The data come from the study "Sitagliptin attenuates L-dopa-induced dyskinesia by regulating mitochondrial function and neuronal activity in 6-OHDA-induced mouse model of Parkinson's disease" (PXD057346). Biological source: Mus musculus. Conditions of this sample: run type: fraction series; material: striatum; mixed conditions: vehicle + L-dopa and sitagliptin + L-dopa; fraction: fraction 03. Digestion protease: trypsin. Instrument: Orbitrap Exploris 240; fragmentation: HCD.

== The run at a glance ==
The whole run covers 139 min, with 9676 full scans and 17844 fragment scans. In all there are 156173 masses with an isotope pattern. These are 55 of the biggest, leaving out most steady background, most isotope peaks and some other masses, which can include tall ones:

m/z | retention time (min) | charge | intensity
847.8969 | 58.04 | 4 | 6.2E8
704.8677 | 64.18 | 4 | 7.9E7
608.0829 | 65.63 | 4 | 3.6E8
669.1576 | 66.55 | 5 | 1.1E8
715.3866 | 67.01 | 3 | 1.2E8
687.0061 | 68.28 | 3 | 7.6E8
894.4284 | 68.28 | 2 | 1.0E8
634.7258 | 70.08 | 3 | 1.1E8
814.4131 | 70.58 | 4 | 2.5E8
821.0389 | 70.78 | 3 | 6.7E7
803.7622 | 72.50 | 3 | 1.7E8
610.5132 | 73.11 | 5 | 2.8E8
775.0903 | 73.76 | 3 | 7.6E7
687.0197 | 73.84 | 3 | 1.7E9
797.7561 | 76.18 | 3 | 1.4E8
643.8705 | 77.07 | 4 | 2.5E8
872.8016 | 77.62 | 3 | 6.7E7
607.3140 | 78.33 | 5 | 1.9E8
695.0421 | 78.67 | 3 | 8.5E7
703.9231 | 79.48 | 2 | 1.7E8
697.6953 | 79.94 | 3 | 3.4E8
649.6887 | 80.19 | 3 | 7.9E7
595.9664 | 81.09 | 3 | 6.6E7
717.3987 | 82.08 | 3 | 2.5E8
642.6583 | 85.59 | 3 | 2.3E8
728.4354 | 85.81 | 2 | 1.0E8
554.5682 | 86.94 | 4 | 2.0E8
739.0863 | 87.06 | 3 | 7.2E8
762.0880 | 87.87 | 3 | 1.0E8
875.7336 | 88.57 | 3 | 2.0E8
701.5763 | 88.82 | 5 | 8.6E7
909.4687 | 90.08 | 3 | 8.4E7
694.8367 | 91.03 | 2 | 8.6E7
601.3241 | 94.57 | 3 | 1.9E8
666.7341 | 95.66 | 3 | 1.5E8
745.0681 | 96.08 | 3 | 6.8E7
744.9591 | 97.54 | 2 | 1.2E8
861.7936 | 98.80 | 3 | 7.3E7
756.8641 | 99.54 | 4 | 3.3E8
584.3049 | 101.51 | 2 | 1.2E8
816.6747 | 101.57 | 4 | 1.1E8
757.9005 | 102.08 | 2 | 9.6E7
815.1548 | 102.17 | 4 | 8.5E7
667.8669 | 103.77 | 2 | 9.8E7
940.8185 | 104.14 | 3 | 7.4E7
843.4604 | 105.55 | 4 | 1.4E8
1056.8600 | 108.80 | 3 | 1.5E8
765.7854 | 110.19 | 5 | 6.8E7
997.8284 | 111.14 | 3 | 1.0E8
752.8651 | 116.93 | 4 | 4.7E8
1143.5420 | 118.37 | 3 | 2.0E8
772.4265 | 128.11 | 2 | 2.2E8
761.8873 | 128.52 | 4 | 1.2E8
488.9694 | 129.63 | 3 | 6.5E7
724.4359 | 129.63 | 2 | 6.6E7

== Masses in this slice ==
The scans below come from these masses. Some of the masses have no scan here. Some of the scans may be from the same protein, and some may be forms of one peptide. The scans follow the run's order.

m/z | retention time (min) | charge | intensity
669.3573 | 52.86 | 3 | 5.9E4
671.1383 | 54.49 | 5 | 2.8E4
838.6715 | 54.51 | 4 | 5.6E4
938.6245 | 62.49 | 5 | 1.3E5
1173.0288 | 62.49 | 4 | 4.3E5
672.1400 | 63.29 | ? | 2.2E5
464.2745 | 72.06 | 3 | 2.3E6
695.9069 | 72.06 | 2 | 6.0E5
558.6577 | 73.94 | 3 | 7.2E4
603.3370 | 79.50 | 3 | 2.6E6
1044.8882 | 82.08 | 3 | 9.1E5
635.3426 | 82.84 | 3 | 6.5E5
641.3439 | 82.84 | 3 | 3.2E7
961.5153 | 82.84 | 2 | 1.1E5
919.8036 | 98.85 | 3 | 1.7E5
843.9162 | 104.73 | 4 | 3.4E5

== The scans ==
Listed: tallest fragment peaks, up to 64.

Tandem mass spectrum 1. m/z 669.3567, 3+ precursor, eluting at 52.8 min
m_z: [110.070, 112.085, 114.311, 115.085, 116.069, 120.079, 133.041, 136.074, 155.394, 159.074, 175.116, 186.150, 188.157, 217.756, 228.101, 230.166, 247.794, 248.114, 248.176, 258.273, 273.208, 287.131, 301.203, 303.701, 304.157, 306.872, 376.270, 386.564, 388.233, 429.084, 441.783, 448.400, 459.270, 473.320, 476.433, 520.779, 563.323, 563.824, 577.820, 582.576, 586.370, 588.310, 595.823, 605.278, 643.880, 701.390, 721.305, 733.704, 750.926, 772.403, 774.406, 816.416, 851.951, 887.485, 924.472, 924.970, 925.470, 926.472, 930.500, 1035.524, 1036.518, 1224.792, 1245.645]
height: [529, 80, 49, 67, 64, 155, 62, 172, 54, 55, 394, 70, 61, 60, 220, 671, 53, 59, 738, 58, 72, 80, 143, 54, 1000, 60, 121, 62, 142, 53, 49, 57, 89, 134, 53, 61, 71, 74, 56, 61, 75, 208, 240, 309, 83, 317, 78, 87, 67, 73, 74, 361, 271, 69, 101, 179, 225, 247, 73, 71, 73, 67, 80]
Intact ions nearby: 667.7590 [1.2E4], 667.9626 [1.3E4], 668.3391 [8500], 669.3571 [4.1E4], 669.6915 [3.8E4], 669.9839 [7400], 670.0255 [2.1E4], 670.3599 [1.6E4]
Peak assignments: y1 +R 175.116; y2 +E 304.157; y5 +VSD 605.278; y8(2+) +IK(tmt)D 595.823; b1 +(tmt)-A 301.203; b2 +S 388.233; b3 +A 459.270; b4 +E 588.310; b5 +L 701.390; b6 +D 816.416; b8(2+) +IK(tmt) 643.880; b10(2+) +DV 750.926; b12(2+) +SD 851.951; y2-17 287.131; a1 273.208; internal-SA 159.074; internal-DIK(tmt) 586.370; immonium R-17 112.085; tag ion 230.166
Peptide candidates:
#1 (tmt)-ASAELDIK(tmt)DVSDER, 0.99

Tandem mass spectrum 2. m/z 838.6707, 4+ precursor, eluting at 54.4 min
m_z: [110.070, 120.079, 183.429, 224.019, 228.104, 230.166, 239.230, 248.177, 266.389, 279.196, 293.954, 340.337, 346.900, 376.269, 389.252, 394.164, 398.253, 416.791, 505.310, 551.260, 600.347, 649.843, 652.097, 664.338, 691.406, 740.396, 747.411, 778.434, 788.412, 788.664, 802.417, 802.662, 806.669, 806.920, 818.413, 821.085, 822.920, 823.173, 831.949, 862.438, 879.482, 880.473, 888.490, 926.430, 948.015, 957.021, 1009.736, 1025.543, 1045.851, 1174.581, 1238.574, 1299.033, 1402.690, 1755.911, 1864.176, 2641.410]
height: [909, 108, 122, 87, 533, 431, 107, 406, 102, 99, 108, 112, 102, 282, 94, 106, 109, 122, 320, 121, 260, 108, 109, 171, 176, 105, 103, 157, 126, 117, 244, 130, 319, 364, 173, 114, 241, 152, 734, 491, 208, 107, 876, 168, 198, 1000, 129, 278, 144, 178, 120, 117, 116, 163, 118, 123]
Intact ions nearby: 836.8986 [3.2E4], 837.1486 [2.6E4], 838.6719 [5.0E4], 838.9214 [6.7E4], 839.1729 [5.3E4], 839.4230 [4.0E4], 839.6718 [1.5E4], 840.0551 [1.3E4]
Peak assignments: y1 +K(tmt) 376.269; y2 +E 505.310; y4 +SV 691.406; y5 +S 778.434; y6 +T 879.482; y13(2+) 831.949; y14(2+) +L 888.490; y15(2+) +H 957.021; y16(2+) +H 1025.543; b3 +(tmt)-SSM(ox) 551.260; b4 +L 664.338; b6 +FD 926.430; y15-18(2+) 948.015; b4-64 600.347; b5-64 747.411; b6-64 862.438; b9-64 1238.574; immonium H 110.070; immonium F 120.079; tag ion 230.166
Peptide candidates:
#1 (tmt)-SSM(ox)LFDTM(ox)QHHLALNRDLTTSSVEK(tmt), 0.90

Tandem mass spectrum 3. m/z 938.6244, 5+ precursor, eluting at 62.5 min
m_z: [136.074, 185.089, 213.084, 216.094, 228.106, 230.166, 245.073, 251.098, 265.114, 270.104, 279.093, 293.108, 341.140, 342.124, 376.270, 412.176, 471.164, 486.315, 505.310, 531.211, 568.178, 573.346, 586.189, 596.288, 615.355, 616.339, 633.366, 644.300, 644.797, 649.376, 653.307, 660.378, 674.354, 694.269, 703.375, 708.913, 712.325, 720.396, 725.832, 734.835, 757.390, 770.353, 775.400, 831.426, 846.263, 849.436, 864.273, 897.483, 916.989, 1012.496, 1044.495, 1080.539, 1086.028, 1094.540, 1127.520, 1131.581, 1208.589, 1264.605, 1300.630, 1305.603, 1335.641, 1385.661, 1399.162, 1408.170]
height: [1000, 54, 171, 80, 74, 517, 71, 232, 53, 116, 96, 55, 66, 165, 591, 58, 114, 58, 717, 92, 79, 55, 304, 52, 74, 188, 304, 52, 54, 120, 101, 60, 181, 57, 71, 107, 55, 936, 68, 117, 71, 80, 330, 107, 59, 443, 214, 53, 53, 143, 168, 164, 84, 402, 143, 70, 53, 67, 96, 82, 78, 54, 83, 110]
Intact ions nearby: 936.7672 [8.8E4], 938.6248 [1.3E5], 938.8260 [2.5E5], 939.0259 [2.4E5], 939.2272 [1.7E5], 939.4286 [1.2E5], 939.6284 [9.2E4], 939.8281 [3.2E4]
Peak assignments: y1 +K(tmt) 376.270; y2 +E 505.310; y3 +Q 633.366; y4 +S 720.396; y5 +E 849.436; y6 +Y 1012.496; y7 +D 1127.520; b5 674.354; b6 +T 775.400; b9 +PGD 1044.495; b10(2+) +F 596.288; b11 +N 1305.603; b11(2+) 653.307; b12(2+) +Y 734.835; b13(2+) +A 770.353; b16(2+) +YQK(tmt) 1094.540; b19(2+) +PEN 1264.605; b21(2+) +AA 1335.641; y3-18 615.355; y3-17 616.339; y4-17 703.375; y5-18 831.426; b6-18 757.390; b11-18(2+) 644.300; b11-17(2+) 644.797; b12-18(2+) 725.832; b16-17(2+) 1086.028; b23-17(2+) 1399.162; internal-SP 185.089; internal-PD 213.084; internal-SQ 216.094; internal-DE 245.073; internal-DY-28 251.098; internal-YE-28 265.114; internal-PGD 270.104; internal-DY 279.093; internal-YE 293.108; internal-PEN 341.140; internal-PDE 342.124; internal-PENA 412.176; internal-PDEE 471.164; internal-QK(tmt) 486.315; internal-PGDFN 531.211; internal-GGK(tmt)T 573.346; internal-PDEED 586.189; internal-YQK(tmt) 649.376; internal-PGDFNY 694.269; immonium Y 136.074; tag ion 230.166
Peptide candidates:
#1 DSGGK(tmt)TPGDFNYAYQK(tmt)PENAAGSPDEEDYDYESQEK(tmt), 0.90

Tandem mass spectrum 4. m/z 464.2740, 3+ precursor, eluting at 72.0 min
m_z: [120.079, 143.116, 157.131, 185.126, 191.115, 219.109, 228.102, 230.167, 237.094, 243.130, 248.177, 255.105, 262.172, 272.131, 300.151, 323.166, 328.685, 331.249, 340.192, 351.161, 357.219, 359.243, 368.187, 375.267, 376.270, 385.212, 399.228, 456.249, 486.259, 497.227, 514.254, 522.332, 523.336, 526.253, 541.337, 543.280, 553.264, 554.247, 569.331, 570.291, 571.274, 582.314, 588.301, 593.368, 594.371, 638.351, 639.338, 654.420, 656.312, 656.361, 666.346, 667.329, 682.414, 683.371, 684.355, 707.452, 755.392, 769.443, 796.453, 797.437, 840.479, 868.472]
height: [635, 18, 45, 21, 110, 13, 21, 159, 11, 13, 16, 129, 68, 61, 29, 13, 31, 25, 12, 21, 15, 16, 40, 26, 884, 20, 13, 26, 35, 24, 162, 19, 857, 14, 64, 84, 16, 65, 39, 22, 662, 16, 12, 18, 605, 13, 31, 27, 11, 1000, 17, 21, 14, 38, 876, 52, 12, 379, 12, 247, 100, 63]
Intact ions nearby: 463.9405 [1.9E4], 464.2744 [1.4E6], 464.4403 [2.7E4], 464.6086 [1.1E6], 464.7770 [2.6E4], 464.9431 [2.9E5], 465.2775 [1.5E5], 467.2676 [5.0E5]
Peak assignments: y1 +K(tmt) 376.270; y2 +F 523.336; y2(2+) 262.172; y3 +A 594.371; y4 +L 707.452; b2 +DR 272.131; b3 +L 385.212; b4 +E 514.254; b5 +G 571.274; b6 +L 684.355; b7 +L 797.437; b8 +A 868.472; y1-17 359.243; b2-17 255.105; b3-17 368.187; b4-17 497.227; b5-18 553.264; b5-17 554.247; b6-18 666.346; b6-17 667.329; a3 357.219; a4 486.259; a5 543.280; a6 656.361; a7 769.443; a8 840.479; internal-LA-28 157.131; internal-LA 185.126; internal-AF-28 191.115; internal-AF 219.109; internal-LE 243.130; internal-LEG 300.151; internal-RLE 399.228; internal-RLEG 456.249; immonium F 120.079; tag ion 230.167
Peptide candidates:
#1 DRLEGLLAFK(tmt), 0.99

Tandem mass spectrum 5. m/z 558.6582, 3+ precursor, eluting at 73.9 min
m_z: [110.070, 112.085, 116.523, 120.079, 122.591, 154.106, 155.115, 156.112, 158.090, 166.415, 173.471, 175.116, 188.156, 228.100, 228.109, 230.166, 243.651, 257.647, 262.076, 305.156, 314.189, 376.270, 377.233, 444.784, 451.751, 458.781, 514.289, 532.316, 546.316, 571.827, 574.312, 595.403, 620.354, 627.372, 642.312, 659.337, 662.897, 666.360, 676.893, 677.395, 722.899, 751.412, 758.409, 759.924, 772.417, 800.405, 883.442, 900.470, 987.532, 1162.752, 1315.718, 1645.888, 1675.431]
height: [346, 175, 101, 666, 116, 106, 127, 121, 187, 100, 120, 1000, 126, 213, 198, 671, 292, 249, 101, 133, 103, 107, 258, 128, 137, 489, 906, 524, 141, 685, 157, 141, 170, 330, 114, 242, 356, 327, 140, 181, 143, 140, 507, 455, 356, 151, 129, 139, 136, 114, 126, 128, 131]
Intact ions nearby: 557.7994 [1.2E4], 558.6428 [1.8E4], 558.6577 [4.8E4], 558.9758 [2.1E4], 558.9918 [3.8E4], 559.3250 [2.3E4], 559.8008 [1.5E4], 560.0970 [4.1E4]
Peak assignments: y1 +R 175.116; y4 +PLF 532.316; y6 +PE 758.409; y9(2+) +S(-h2o)M(ox)K(tmt) 666.360; b4(2+) 458.781; b6(2+) +PE 571.827; b7(2+) +P 620.354; b8(2+) +L 676.893; y1-17 158.090; y2-17 305.156; internal-S(-h2o)M(ox)K(tmt) 574.312; immonium R-17 112.085; immonium F 120.079; tag ion 230.166; b8(2+) 13C 677.395
Peptide candidates:
#1 (tmt)-LS(-h2o)M(ox)K(tmt)PEPLFR, 0.90

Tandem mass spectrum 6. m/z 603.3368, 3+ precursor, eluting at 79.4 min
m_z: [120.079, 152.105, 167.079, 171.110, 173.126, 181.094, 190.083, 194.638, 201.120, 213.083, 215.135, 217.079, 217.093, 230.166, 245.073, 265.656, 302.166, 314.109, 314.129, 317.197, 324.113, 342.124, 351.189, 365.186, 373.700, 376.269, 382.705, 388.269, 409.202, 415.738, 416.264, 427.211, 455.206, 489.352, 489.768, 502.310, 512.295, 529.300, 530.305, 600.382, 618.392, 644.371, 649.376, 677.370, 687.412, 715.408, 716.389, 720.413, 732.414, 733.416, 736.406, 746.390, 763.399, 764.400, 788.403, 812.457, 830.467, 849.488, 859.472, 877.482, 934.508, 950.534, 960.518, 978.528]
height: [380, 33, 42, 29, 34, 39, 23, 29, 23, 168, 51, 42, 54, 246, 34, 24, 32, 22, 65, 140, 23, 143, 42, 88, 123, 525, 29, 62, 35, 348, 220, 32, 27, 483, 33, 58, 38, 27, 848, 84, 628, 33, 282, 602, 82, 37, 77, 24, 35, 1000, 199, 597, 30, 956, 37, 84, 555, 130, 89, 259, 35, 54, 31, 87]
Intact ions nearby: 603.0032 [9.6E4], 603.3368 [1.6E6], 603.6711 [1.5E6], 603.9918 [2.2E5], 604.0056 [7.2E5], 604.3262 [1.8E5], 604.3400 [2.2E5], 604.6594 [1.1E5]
Peak assignments: y1 +K(tmt) 376.269; y2 +I 489.352; y3 +E 618.392; y4 +N(deam) 733.416; y5 +P 830.467; y5(2+) 415.738; b1 +(tmt)-S 317.197; b2 +V 416.264; b3 +N 530.305; b4 +F 677.370; b5 +S 764.400; b6 +L 877.482; b7 +T 978.528; y3-18 600.382; y4-18 715.408; y4-17 716.389; y5-18 812.457; b3-18 512.295; b5-18 746.390; b6-18 859.472; b7-18 960.518; a2 388.269; a3 502.310; a4 649.376; a5 736.406; a6 849.488; a7 950.534; internal-SL-28 173.126; internal-SL 201.120; internal-PN(deam) 213.083; internal-LT 215.135; internal-N(deam)E-28 217.079; internal-N(deam)E 245.073; internal-SLT 302.166; internal-TPN(deam) 314.129; internal-PN(deam)E-18 324.113; internal-PN(deam)E 342.124; internal-LTPN(deam) 427.211; internal-PN(deam)EI 455.206; immonium F 120.079; tag ion 230.166
Peptide candidates:
#1 (tmt)-SVNFSLTPN(deam)EIK(tmt), 0.99

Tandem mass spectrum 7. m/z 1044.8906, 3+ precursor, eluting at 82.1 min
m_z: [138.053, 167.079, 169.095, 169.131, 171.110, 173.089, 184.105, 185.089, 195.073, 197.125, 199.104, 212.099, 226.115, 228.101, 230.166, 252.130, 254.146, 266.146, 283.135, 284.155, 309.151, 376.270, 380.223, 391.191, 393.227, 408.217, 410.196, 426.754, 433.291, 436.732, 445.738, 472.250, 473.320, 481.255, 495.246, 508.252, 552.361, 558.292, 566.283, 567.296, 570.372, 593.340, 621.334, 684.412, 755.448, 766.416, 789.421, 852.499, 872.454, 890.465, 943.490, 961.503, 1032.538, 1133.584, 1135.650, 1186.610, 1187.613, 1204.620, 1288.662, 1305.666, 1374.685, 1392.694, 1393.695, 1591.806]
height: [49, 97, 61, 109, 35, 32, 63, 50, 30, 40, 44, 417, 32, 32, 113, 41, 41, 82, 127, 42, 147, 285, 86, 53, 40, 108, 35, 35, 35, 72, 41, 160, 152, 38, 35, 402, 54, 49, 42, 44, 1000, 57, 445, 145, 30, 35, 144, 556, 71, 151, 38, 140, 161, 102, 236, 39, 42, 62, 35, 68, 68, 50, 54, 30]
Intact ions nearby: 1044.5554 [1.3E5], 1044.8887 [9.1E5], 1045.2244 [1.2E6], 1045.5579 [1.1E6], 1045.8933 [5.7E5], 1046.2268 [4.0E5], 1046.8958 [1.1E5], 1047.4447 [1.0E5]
Peak assignments: y1 +K(tmt) 376.270; y2 +P 473.320; y3 +P 570.372; y4 +N 684.412; y5 +A 755.448; y6 +P 852.499; y6(2+) 426.754; y9 +PSV 1135.650; b1 +(tmt)-Y 393.227; b2 +D 508.252; b3 +I 621.334; b5 +PA 789.421; b6 +T 890.465; b7 +A 961.503; b8 +A 1032.538; b9 +T 1133.584; b10 +A 1204.620; b11 +T 1305.666; b12 +S 1392.694; y3-18 552.361; b6-18 872.454; b7-18 943.490; b10-18 1186.610; b12-18 1374.685; a3 593.340; internal-SP-18 167.079; internal-PA 169.095; internal-PV-28 169.131; internal-PT-28 171.110; internal-AT 173.089; internal-PN-28 184.105; internal-SP 185.089; internal-PV 197.125; internal-PT 199.104; internal-PN 212.099; internal-VPS-18 266.146; internal-PAN 283.135; internal-VPS 284.155; internal-PNP 309.151; internal-PNPV 408.217; internal-PTPN 410.196; internal-PSVPAN 566.283; tag ion 230.166; b10-18 13C 1187.613; b12 13C 1393.695
Peptide candidates:
#1 (tmt)-YDIPATAATATSPTPNPVPSVPANPPK(tmt), 0.99

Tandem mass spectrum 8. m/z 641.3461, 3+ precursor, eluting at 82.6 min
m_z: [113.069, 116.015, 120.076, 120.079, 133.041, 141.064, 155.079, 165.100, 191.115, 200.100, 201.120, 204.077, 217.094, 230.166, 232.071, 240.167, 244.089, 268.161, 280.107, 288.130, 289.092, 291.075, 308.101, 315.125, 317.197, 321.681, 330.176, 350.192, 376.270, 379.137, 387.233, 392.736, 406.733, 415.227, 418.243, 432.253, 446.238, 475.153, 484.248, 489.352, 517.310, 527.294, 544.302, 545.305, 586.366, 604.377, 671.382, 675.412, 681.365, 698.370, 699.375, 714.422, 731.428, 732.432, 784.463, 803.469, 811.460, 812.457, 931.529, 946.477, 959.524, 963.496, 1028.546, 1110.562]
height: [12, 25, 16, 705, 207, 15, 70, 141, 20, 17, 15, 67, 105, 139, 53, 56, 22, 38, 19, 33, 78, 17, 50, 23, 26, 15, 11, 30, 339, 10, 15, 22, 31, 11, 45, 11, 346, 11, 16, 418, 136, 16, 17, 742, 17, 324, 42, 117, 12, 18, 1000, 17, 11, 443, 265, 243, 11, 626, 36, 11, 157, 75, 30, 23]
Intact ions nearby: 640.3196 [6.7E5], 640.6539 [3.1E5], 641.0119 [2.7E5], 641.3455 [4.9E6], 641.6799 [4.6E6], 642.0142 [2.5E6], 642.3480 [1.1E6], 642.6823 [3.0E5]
Peak assignments: y1 +K(tmt) 376.270; y2 +L 489.352; y3 +D 604.377; y4 +A 675.412; y5 +G 732.432; y6 +A 803.469; y7 +C(cam) 963.496; y8 +F 1110.562; b1 +(tmt)-S 317.197; b2 +E 446.238; b3 +V 545.305; b5 +PG 699.375; b6 +I 812.457; b7 +F 959.524; y3-18 586.366; y5-18 714.422; y7-17 946.477; b3-18 527.294; b5-18 681.365; a2 418.243; a3 517.310; a5 671.382; a6 784.463; a7 931.529; internal-PG 155.079; internal-AGA 200.100; internal-C(cam)A-28 204.077; internal-C(cam)A 232.071; internal-GAD 244.089; internal-PGI 268.161; internal-FC(cam)-28 280.107; internal-C(cam)AG 289.092; internal-FC(cam) 308.101; internal-AGAD 315.125; internal-FC(cam)A 379.137; internal-PGIF 415.227; immonium F 120.079; immonium C(cam) 133.041; tag ion 230.166
Peptide candidates:
#1 (tmt)-SEVPGIFC(cam)AGADLK(tmt), 0.99

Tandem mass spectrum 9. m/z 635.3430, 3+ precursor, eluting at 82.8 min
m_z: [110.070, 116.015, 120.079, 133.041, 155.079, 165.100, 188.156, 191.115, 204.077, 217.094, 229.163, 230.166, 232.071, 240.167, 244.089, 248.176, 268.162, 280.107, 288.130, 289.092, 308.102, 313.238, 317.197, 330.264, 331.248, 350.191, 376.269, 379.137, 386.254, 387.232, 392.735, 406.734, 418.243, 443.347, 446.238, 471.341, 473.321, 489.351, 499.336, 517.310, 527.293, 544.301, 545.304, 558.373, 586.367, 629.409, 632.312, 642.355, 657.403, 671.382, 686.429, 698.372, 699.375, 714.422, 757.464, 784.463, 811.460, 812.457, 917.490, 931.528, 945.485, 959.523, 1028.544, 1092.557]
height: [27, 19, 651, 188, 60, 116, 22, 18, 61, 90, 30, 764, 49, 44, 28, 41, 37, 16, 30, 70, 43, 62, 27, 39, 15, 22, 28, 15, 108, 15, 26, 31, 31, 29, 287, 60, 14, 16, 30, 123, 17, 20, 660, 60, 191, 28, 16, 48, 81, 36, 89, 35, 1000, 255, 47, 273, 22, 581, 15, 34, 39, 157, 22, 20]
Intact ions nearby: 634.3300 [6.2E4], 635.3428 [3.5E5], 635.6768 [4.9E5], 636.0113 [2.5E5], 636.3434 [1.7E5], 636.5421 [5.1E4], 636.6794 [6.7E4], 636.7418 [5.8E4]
Compared with scan 8, the neutral mass is about 18.01 Da lighter. Recurring here: that scan's b1, b2, b3, b5, b6, b7, y1 and y2. Shifted by that mass: that scan's y3 to 586.367, y4 to 657.403, y5 to 714.422, y7 to 945.485, y8 to 1092.557.
Peak assignments: y1 +K(tmt) 376.269; y2 +L 489.351; y3 +D(-h2o) 586.367; y4 +A 657.403; y5 +G 714.422; y7 +C(cam)A 945.485; y8 +F 1092.557; b1 +(tmt)-S 317.197; b2 +E 446.238; b3 +V 545.304; b4 +P 642.355; b5 +G 699.375; b6 +I 812.457; b7 +F 959.523; y2-18 471.341; b3-18 527.293; a2 418.243; a3 517.310; a5 671.382; a6 784.463; a7 931.528; internal-PG 155.079; internal-C(cam)A-28 204.077; internal-C(cam)A 232.071; internal-PGI 268.162; internal-FC(cam)-28 280.107; internal-C(cam)AG 289.092; internal-FC(cam) 308.102; internal-FC(cam)A 379.137; immonium F 120.079; immonium C(cam) 133.041; tag ion 230.166
Peptide candidates:
#1 (tmt)-SEVPGIFC(cam)AGAD(-h2o)LK(tmt), 0.90

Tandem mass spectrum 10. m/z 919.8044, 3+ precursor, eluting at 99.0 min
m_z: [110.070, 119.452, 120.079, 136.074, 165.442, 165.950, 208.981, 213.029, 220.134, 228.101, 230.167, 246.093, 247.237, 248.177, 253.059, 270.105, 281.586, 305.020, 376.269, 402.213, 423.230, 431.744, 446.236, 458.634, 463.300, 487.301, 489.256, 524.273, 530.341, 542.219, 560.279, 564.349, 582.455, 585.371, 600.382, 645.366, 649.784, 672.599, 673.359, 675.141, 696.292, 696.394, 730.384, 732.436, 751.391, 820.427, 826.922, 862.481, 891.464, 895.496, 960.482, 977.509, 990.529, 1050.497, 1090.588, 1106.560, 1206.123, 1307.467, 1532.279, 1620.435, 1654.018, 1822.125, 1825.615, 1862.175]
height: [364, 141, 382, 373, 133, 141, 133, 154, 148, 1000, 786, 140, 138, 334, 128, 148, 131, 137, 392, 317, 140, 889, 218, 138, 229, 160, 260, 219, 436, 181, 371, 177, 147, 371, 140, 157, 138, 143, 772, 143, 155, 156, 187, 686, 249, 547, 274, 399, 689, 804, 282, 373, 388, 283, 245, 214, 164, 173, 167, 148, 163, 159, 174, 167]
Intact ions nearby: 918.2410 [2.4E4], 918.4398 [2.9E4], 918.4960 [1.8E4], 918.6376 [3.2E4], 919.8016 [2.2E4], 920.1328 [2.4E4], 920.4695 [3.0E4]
Peak assignments: y1 +K(tmt) 376.269; y6 862.481; y6(2+) 431.744; y7 +N(deam) 977.509; y7(2+) 489.256; y8 +I 1090.588; y13(2+) 826.922; b2 +(tmt)-GD 402.213; b4 +SA 560.279; b5 +L 673.359; b6 +F 820.427; b7 +A 891.464; b8 +V 990.529; y6-17(2+) 423.230; y7-17 960.482; a5 645.366; immonium F 120.079; tag ion 230.167
Peptide candidates:
#1 (tmt)-GDSALFAVN(deam)GFNMLIN(deam)GGSERK(tmt), 0.65
#2 (tmt)-GDSALFAVNGFNMLIN(deam)GGSERK(tmt) via the M+1 peak, 0.30
The 1 Da shift has two readings: isotope or deamidation.

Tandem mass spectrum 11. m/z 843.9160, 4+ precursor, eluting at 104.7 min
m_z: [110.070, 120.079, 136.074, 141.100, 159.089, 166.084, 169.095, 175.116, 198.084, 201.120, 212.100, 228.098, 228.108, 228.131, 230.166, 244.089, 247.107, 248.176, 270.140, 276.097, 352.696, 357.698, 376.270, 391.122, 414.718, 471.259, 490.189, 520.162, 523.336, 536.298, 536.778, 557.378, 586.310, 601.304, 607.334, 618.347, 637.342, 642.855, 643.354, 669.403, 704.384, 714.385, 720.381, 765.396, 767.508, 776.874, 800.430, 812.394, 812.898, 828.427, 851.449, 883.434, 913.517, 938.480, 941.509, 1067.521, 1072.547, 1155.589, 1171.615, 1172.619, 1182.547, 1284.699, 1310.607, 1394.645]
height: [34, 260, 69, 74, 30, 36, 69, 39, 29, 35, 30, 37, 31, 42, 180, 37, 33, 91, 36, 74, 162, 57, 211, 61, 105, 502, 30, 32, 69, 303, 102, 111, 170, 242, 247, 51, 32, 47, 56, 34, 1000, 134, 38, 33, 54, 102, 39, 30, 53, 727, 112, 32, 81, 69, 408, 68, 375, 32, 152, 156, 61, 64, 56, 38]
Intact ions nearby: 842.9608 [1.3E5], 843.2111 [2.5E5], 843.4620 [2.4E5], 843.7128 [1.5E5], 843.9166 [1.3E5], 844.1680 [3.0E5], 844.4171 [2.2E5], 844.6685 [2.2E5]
Peak assignments: y1 +K(tmt) 376.270; y2 +C(cam) 536.298; y3 +A 607.334; y4 +P 704.384; y4(2+) 352.696; y5 +F 851.449; y6 +S 938.480; y7 +E 1067.521; y8 +D 1182.547; y9 +Q 1310.607; b3 +(tmt)-QQD 601.304; b4 +L 714.385; b5 +N 828.427; b6 +I 941.509; b7 +M 1072.547; b8 +V 1171.615; b9 +L 1284.699; a5 800.430; a6 913.517; internal-PA-28 141.100; internal-PA 169.095; internal-TV 201.120; internal-LN 228.131; internal-QD 244.089; internal-VM(ox) 247.107; internal-M(ox)Q 276.097; internal-M(ox)QD 391.122; internal-VM(ox)QD 490.189; internal-M(ox)QDE 520.162; immonium F 120.079; tag ion 230.166; b8 13C 1172.619
Peptide candidates:
#1 (tmt)-QQDLNIMVLASSSTVVM(ox)QDESFPAC(cam)K(tmt), 0.99

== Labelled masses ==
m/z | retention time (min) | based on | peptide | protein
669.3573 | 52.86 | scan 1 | (tmt)-ASAELDIK(tmt)DVSDER | Map1b
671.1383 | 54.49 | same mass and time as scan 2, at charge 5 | (tmt)-SSM(ox)LFDTM(ox)QHHLALNRDLTTSSVEK(tmt) | Map1b
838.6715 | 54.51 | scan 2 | (tmt)-SSM(ox)LFDTM(ox)QHHLALNRDLTTSSVEK(tmt) | Map1b
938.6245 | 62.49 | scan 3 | DSGGK(tmt)TPGDFNYAYQK(tmt)PENAAGSPDEEDYDYESQEK(tmt) | Map1b
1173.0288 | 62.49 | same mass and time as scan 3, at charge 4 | DSGGK(tmt)TPGDFNYAYQK(tmt)PENAAGSPDEEDYDYESQEK(tmt) | Map1b
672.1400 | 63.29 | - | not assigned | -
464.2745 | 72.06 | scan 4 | DRLEGLLAFK(tmt) | Auh
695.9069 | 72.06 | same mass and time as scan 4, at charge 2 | DRLEGLLAFK(tmt) | Auh
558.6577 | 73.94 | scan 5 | (tmt)-LS(-h2o)M(ox)K(tmt)PEPLFR | Map1b
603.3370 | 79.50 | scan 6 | (tmt)-SVNFSLTPN(deam)EIK(tmt) | Map1b
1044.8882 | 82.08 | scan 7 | (tmt)-YDIPATAATATSPTPNPVPSVPANPPK(tmt) | Hcfc1
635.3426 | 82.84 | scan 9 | (tmt)-SEVPGIFC(cam)AGAD(-h2o)LK(tmt) | Auh
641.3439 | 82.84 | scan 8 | (tmt)-SEVPGIFC(cam)AGADLK(tmt) | Auh
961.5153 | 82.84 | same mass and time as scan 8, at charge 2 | (tmt)-SEVPGIFC(cam)AGADLK(tmt) | Auh
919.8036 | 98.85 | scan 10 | (tmt)-GDSALFAVN(deam)GFNMLIN(deam)GGSERK(tmt) (uncertain) | Map1b
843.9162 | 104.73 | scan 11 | (tmt)-QQDLNIMVLASSSTVVM(ox)QDESFPAC(cam)K(tmt) | Map1b

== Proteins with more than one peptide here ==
- Scans 1, 2, 3, 5, 6, 10 and 11: 7 peptides of Microtubule-associated protein 1B (Map1b, P14873). These scans cover residues 270-291, 391-400, 1232-1245, 1271-1282, 1830-1890 and 2436-2461 of its 2464 residues.
- Scans 4, 8 and 9: 2 peptides of Methylglutaconyl-CoA hydratase, mitochondrial (Auh, Q9JLZ3). These scans cover residues 106-119 and 295-304 of its 314 residues.